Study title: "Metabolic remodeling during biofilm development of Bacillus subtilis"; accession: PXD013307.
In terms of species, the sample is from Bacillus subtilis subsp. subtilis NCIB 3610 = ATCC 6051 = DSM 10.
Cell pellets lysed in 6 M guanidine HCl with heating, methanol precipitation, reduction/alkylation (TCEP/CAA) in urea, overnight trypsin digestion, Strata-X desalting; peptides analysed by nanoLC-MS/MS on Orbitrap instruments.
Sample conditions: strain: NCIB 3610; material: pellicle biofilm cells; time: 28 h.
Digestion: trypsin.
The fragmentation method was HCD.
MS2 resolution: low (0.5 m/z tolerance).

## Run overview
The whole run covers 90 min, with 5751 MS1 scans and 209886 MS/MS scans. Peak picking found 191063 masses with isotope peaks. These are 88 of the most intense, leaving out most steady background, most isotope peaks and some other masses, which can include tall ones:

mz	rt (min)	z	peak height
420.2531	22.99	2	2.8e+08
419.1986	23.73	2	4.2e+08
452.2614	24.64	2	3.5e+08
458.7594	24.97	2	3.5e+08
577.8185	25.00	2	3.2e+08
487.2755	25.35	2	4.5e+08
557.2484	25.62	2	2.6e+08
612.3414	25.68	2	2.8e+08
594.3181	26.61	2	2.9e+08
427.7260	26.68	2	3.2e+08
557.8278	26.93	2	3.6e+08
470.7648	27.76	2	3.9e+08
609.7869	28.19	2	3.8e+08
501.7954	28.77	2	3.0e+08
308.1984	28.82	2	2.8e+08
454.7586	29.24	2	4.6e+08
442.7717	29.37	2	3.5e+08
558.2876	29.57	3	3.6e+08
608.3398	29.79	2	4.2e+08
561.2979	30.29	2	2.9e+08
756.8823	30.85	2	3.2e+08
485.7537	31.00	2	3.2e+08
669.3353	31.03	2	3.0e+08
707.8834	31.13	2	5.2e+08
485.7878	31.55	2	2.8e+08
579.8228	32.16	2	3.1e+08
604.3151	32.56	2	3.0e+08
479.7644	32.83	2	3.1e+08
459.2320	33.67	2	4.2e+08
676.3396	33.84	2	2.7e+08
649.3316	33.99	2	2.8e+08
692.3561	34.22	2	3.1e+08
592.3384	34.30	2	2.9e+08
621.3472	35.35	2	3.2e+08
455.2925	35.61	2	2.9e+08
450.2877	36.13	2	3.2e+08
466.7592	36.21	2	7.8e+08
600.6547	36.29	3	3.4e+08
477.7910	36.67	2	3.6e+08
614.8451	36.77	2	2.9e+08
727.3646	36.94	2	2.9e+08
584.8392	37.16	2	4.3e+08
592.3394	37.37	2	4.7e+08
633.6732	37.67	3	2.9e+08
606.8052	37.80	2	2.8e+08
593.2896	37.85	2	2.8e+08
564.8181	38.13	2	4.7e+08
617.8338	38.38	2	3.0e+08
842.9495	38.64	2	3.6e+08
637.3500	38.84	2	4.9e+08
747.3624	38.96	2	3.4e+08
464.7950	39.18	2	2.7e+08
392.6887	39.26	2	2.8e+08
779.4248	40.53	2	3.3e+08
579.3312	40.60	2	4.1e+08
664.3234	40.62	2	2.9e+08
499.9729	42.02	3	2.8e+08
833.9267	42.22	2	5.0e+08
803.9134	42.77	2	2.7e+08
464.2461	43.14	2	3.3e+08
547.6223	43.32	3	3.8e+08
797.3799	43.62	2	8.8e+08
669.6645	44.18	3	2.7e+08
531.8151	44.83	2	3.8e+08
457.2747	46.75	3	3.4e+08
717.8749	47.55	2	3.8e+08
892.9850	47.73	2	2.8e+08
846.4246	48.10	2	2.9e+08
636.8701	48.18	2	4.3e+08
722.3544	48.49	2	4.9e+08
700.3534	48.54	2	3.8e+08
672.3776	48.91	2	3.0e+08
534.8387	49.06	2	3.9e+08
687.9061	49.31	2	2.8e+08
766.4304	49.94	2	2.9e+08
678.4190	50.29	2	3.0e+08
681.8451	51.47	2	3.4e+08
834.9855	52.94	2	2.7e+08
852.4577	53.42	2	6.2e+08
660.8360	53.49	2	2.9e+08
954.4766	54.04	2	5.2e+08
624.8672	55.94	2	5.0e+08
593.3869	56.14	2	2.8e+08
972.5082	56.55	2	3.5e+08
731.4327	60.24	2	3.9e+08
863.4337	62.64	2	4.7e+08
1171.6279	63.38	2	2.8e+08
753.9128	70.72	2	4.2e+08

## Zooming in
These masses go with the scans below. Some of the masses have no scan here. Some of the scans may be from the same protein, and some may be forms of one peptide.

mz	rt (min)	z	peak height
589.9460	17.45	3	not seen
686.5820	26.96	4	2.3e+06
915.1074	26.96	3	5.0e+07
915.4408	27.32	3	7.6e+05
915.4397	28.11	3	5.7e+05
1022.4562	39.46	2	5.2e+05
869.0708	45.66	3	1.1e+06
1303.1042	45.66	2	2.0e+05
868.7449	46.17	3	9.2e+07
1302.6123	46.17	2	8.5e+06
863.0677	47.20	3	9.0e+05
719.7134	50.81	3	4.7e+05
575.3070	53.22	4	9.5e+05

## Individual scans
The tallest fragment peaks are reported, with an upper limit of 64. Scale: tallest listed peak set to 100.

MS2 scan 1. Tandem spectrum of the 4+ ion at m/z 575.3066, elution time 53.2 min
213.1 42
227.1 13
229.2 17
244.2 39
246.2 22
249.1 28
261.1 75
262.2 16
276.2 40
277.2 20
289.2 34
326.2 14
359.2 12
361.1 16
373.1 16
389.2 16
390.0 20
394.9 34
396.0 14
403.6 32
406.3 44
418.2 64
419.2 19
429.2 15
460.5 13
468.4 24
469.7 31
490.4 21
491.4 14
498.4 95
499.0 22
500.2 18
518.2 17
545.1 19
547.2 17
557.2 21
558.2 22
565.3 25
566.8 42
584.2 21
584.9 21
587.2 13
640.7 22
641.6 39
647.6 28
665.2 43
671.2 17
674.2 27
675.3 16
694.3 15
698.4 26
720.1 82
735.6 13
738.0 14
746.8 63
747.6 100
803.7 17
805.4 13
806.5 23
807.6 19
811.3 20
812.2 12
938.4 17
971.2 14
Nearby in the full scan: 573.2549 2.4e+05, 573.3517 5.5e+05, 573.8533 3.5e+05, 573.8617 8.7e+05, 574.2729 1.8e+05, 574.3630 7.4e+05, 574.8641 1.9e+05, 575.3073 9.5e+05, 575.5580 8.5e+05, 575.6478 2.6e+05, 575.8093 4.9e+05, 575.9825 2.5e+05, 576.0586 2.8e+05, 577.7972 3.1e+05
Putative IDs: not identified

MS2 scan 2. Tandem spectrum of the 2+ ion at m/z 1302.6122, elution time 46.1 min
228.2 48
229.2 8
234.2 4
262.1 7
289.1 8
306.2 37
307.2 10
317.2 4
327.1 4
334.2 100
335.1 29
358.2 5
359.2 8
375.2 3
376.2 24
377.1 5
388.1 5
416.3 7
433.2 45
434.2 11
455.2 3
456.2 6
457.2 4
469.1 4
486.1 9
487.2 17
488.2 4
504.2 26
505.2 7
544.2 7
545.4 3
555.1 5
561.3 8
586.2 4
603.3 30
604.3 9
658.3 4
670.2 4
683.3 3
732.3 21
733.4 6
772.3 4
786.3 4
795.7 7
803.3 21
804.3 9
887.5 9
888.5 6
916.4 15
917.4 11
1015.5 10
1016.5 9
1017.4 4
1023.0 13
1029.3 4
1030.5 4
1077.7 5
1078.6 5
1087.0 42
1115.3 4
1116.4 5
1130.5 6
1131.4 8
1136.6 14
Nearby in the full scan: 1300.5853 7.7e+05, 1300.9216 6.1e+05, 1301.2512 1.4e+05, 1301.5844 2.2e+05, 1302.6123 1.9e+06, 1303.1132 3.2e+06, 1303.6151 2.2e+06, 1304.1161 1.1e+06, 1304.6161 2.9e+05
Putative IDs:
#1 WFVKPNDEVDEDDVLAEVQNDK | secure
Fragment annotation: 262.1 -> y2, 376.2 -> y3, 504.2 -> y4, 603.3 -> y5, 732.3 -> y6, 803.3 -> y7, 916.4 -> y8, 1015.5 -> y9, 1130.5 -> y10, 334.2 -> b2, 433.2 -> b3, 561.3 -> b4, 658.3 -> b5, 772.3 -> b6, 887.5 -> b7, 1016.5 -> b8, 358.2 -> y3-H2O, 359.2 -> y3-NH3, 487.2 -> y4-NH3, 586.2 -> y5-NH3, 306.2 -> a2, 377.1 -> y3 isotope, 434.2 -> b3 isotope, 488.2 -> y4-NH3 isotope, 505.2 -> y4 isotope, 604.3 -> y5 isotope, 733.4 -> y6 isotope, 804.3 -> y7 isotope, 888.5 -> b7 isotope, 917.4 -> y8 isotope, 1017.4 -> b8 isotope

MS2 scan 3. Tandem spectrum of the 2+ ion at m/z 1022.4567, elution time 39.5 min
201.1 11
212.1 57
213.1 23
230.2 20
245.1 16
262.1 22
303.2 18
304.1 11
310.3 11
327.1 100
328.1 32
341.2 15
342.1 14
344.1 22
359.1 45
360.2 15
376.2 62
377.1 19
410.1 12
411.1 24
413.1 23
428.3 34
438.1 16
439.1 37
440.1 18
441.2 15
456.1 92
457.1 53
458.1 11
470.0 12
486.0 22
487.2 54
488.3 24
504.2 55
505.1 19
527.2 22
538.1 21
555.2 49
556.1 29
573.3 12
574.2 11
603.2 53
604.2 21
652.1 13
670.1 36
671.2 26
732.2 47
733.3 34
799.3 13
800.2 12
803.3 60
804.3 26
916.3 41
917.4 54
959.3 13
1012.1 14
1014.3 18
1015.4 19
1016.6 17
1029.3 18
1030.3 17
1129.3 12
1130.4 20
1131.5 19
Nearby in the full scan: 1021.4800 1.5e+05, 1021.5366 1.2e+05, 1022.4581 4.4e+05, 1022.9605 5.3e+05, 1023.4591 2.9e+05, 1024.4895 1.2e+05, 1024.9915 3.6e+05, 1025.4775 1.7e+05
Relative to scan 2, the neutral mass is about 560.31 Da lighter. Recurring here: that scan's y3, y4, y5, y6, y7, y8, y9 and y10. Moved by the same mass: scan 2's b6 to 212.1 (b2 here), b7 to 327.1 (b3 here), b8 to 456.1 (b4 here).
Putative IDs:
#1 PNDEVDEDDVLAEVQNDK | secure
Fragment annotation: 262.1 -> y2, 376.2 -> y3, 504.2 -> y4, 603.2 -> y5, 732.2 -> y6, 803.3 -> y7, 916.3 -> y8, 1015.4 -> y9, 1130.4 -> y10, 917.4 -> y16++, 212.1 -> b2, 327.1 -> b3, 456.1 -> b4, 555.2 -> b5, 670.1 -> b6, 799.3 -> b7, 1029.3 -> b9, 245.1 -> y2-NH3, 359.1 -> y3-NH3, 487.2 -> y4-NH3, 438.1 -> b4-H2O, 439.1 -> b4-NH3, 538.1 -> b5-NH3, 527.2 -> a5, 360.2 -> y3-NH3 isotope, 377.1 -> y3 isotope, 488.3 -> y4-NH3 isotope, 505.1 -> y4 isotope, 604.2 -> y5 isotope, 804.3 -> y7 isotope

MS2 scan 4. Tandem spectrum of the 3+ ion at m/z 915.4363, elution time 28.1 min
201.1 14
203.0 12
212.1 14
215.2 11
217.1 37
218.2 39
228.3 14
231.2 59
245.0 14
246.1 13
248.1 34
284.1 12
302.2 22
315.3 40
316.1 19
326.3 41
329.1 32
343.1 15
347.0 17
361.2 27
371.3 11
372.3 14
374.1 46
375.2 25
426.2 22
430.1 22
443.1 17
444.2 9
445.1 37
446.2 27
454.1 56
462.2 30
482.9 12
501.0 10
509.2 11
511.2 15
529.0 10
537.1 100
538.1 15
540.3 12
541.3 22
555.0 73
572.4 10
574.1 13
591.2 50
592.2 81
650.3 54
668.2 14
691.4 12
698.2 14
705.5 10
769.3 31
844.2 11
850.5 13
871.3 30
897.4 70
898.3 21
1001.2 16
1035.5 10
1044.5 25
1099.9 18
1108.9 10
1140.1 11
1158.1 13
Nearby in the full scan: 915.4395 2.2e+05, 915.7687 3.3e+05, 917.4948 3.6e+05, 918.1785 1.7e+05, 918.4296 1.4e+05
Putative IDs:
#1 TEAQVQSTAEAGQ[Deamidated]DVAKEEQAQEPAK | outside chance
#2 TEAQVQSTAEAGQDVAKEEQ[Deamidated]AQEPAK | outside chance
#3 TEAQVQSTAEAGQDVAKEEQAQ[Deamidated]EPAK | outside chance
Fragment annotation (first sequence): 218.2 -> y2, 315.3 -> y3, 572.4 -> y5, 850.5 -> y16++, 1001.2 -> y19++, 1044.5 -> y20++, 1108.9 -> y21++, 1158.1 -> y22++, 231.2 -> b2, 302.2 -> b3, 430.1 -> b4, 201.1 -> y2-NH3, 284.1 -> b3-H2O

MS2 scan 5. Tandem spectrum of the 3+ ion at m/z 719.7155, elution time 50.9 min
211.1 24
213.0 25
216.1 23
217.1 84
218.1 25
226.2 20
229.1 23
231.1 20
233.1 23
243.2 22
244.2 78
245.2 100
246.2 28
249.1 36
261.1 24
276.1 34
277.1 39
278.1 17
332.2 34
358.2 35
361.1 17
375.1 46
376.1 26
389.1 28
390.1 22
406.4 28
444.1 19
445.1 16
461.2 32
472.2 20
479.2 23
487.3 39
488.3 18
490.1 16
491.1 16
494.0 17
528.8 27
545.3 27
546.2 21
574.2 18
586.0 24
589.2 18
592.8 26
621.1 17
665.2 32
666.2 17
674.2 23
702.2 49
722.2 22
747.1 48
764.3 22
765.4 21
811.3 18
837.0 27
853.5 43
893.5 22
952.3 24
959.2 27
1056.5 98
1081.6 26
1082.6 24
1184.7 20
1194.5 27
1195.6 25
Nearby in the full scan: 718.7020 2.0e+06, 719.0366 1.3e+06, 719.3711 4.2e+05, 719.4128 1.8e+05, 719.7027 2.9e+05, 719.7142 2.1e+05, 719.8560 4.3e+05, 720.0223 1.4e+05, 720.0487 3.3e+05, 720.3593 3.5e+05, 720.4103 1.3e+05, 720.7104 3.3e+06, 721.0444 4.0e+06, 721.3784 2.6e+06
Putative IDs:
#1 FEFKLPDIGEGIHEGEIVK | uncertain
Fragment annotation: 545.3 -> y5, 674.2 -> y6, 811.3 -> y7, 491.1 -> y9++, 747.1 -> y14++, 277.1 -> b2, 665.2 -> b5, 589.2 -> b10++, 229.1 -> y2-NH3, 249.1 -> a2, 666.2 -> b5 isotope

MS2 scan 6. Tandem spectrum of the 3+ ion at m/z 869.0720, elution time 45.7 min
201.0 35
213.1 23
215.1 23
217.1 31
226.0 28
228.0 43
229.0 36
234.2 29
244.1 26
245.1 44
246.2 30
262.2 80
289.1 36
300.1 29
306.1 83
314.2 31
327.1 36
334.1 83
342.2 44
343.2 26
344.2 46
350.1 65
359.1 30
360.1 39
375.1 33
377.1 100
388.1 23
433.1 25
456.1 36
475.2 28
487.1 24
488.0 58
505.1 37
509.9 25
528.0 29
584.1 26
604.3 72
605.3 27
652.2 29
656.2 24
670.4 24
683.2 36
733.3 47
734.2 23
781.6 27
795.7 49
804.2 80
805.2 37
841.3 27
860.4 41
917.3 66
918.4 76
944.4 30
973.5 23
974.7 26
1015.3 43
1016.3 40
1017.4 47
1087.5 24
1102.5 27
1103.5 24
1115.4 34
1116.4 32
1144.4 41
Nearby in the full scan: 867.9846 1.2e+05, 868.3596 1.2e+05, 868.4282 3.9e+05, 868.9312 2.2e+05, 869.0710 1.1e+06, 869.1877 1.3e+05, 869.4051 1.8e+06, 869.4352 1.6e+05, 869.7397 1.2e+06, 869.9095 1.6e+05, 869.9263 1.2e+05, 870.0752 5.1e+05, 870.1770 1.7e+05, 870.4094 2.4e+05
Compared with scan 2, the neutral mass is about 0.98 Da heavier. Recurring here: that scan's b2, b3 and y2.
Putative IDs:
#1 WFVKPNDEVDEDDVLAEVQN[Deamidated]DK | secure
Fragment annotation: 262.2 -> y2, 377.1 -> y3, 505.1 -> y4, 604.3 -> y5, 733.3 -> y6, 804.2 -> y7, 974.7 -> y17++, 334.1 -> b2, 433.1 -> b3, 1115.4 -> b9, 359.1 -> y3-H2O, 487.1 -> y4-H2O, 306.1 -> a2, 795.7 -> y14++ or b13++, 917.3 -> y8 or y16++, 605.3 -> y5 isotope, 734.2 -> y6 isotope, 805.2 -> y7 isotope

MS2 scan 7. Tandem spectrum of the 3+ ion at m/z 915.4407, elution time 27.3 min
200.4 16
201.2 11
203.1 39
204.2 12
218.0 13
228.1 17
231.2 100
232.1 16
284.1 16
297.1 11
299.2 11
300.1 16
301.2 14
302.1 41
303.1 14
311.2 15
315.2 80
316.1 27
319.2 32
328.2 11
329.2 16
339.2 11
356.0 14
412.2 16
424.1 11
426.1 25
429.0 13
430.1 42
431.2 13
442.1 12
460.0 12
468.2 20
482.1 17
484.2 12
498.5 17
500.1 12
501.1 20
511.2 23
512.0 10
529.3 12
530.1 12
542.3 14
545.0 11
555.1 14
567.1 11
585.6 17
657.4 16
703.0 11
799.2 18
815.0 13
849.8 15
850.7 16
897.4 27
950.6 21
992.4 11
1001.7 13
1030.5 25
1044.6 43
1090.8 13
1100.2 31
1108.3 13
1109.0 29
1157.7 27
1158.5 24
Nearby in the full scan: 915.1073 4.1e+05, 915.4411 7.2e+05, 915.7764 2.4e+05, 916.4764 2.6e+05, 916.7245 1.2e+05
Putative IDs:
#1 TEAQVQSTAEAGQDVAKEEQ[Deamidated]AQEPAK | uncertain
#2 TEAQVQSTAEAGQDVAKEEQAQ[Deamidated]EPAK | uncertain
Fragment annotation (first sequence): 218.0 -> y2, 315.2 -> y3, 1030.5 -> y9, 1158.5 -> y10, 815.0 -> y15++, 850.7 -> y16++, 950.6 -> y18++, 1044.6 -> y20++, 1109.0 -> y21++, 231.2 -> b2, 302.1 -> b3, 430.1 -> b4, 529.3 -> b5, 657.4 -> b6, 284.1 -> b3-H2O, 412.2 -> b4-H2O, 511.2 -> b5-H2O, 203.1 -> a2, 431.2 -> b4 isotope

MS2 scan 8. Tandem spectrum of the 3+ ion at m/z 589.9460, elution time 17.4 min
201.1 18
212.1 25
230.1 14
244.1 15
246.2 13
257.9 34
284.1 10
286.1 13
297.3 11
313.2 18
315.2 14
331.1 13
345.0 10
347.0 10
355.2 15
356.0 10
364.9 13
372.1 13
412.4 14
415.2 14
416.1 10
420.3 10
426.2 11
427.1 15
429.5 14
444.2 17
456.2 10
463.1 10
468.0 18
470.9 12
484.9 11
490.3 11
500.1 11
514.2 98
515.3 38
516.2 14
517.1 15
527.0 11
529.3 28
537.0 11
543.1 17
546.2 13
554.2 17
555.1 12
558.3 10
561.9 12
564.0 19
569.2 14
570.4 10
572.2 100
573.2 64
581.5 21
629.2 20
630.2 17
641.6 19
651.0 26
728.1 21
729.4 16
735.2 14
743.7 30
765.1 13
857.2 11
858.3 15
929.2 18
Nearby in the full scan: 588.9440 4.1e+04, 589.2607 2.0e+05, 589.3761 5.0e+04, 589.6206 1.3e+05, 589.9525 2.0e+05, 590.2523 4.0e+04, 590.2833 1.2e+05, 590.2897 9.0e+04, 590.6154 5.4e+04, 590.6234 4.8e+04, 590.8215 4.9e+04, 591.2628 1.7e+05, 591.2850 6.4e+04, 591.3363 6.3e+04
Putative IDs:
#1 ATGAGQQDQ[Ammonia-loss]AEVDPNKR | outside chance
#2 ATGAGQQ[Ammonia-loss]DQAEVDPNKR | outside chance
Fragment annotation (first sequence): 514.2 -> y4, 257.9 -> y4++, 629.2 -> y5, 857.2 -> y7, 230.1 -> b3, 286.1 -> y2-NH3, 515.3 -> y4 isotope

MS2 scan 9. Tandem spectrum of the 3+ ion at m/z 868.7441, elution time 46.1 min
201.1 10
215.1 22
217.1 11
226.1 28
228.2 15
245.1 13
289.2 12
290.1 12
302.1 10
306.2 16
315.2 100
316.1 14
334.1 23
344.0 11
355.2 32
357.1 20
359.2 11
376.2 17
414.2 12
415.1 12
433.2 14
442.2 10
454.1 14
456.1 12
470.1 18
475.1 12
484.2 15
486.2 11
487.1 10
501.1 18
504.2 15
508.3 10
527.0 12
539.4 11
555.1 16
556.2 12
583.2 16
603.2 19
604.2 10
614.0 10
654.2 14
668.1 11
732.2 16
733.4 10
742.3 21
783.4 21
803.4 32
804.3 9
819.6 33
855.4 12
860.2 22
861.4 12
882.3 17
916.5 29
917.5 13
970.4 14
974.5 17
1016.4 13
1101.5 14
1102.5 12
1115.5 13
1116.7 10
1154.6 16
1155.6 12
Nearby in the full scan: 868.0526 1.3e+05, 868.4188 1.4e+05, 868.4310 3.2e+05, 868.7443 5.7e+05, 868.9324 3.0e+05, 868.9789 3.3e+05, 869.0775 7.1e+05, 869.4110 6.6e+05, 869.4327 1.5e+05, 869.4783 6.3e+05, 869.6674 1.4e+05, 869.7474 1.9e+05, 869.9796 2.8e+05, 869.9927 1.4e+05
The same neutral mass as scan 2, in a different charge state and at about the same time. Recurring here: that scan's b3, b8, y3, y4, y5, y6, y7 and y8.
Putative IDs:
#1 WFVKPNDEVDEDDVLAEVQNDK | probable
Fragment annotation: 376.2 -> y3, 504.2 -> y4, 603.2 -> y5, 302.1 -> y5++, 732.2 -> y6, 803.4 -> y7, 916.5 -> y8, 334.1 -> b2, 433.2 -> b3, 1016.4 -> b8, 1115.5 -> b9, 245.1 -> y2-NH3, 486.2 -> y4-H2O, 804.3 -> y7 isotope, 917.5 -> y8 isotope

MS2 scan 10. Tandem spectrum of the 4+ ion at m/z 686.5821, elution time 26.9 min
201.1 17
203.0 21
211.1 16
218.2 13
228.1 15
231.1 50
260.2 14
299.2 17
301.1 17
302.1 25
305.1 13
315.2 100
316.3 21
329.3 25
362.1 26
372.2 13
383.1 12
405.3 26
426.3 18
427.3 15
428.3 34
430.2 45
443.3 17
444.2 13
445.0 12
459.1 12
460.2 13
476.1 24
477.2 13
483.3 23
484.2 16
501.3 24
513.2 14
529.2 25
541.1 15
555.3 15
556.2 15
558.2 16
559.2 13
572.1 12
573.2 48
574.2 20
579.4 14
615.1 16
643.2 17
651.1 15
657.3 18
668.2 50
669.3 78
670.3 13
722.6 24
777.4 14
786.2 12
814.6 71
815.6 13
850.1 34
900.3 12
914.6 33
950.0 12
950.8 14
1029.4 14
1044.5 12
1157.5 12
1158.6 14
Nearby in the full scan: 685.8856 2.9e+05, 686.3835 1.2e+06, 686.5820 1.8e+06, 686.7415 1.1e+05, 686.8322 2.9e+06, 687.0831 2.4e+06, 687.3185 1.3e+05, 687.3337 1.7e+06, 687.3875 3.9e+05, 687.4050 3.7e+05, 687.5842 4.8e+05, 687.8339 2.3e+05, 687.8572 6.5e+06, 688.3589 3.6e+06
Putative IDs:
#1 TEAQVQSTAEAGQDVAKEEQAQEPAK | secure
Fragment annotation: 218.2 -> y2, 315.2 -> y3, 444.2 -> y4, 572.1 -> y5, 643.2 -> y6, 900.3 -> y8, 1029.4 -> y9, 579.4 -> y10++, 814.6 -> y15++, 850.1 -> y16++, 914.6 -> y17++, 950.0 -> y18++, 1044.5 -> y20++, 231.1 -> b2, 302.1 -> b3, 430.2 -> b4, 529.2 -> b5, 657.3 -> b6, 201.1 -> y2-NH3, 555.3 -> y5-NH3, 203.0 -> a2, 501.3 -> a5, 1157.5 -> y10 or y22++

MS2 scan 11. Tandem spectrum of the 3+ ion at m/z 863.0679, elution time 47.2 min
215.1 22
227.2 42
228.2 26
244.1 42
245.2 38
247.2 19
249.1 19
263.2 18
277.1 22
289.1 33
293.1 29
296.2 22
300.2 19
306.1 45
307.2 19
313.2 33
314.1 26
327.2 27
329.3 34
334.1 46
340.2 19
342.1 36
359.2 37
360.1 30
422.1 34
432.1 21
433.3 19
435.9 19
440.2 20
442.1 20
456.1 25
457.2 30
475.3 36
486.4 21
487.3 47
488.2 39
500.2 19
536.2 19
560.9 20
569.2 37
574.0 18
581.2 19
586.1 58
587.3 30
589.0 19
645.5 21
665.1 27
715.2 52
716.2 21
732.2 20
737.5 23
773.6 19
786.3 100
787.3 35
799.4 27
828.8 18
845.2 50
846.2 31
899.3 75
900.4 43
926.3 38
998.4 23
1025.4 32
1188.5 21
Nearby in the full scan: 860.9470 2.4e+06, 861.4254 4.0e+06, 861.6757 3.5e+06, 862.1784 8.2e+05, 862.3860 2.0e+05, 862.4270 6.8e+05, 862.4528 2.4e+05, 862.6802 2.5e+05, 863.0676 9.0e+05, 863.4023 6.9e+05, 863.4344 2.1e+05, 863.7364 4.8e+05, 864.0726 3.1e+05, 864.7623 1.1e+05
Compared with scan 2, this peptide measures about 17.03 Da lighter. The peaks in common include that scan's b2. Shifted by that mass: that scan's y3 to 359.2, y4 to 487.3, y5 to 586.1, y6 to 715.2, y7 to 786.3.
Putative IDs:
#1 WFVKPNDEVDEDDVLAEVQN[Ammonia-loss]DK | uncertain
Fragment annotation: 359.2 -> y3, 487.3 -> y4, 586.1 -> y5, 715.2 -> y6, 786.3 -> y7, 899.3 -> y8, 998.4 -> y9, 334.1 -> b2, 845.2 -> b14++, 306.1 -> a2, 244.1 -> y4++ or y2-H2O, 716.2 -> y6 isotope, 787.3 -> y7 isotope, 900.4 -> y8 isotope

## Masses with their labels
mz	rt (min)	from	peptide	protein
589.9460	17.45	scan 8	ATGAGQQDQ[Ammonia-loss]AEVDPNKR (only a guess)	pdhC, if the peptide is right
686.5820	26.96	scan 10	TEAQVQSTAEAGQDVAKEEQAQEPAK	pdhC
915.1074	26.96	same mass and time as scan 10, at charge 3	TEAQVQSTAEAGQDVAKEEQAQEPAK	pdhC
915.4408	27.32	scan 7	TEAQVQSTAEAGQDVAKEEQ[Deamidated]AQEPAK (only a guess)	pdhC, if the peptide is right
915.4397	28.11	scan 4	TEAQVQSTAEAGQ[Deamidated]DVAKEEQAQEPAK (site uncertain)	pdhC
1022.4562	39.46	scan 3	PNDEVDEDDVLAEVQNDK	pdhC
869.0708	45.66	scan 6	WFVKPNDEVDEDDVLAEVQN[Deamidated]DK	pdhC
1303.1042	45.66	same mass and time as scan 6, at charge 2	WFVKPNDEVDEDDVLAEVQN[Deamidated]DK	pdhC
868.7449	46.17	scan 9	WFVKPNDEVDEDDVLAEVQNDK	pdhC
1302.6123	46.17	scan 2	WFVKPNDEVDEDDVLAEVQNDK	pdhC
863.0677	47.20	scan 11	WFVKPNDEVDEDDVLAEVQN[Ammonia-loss]DK (uncertain)	pdhC, if the peptide is right
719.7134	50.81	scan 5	FEFKLPDIGEGIHEGEIVK (only a guess)	pdhC, if the peptide is right
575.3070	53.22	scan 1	unassigned	-

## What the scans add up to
- Scans 2, 3, 4, 6, 9 and 10: 3 peptides of Dihydrolipoyllysine-residue acetyltransferase component of pyruvate dehydrogenase complex (pdhC, P21883). These scans cover residues 22-43 and 97-122 of its 442 residues. Scans 5, 7, 8 and 11 may belong here too.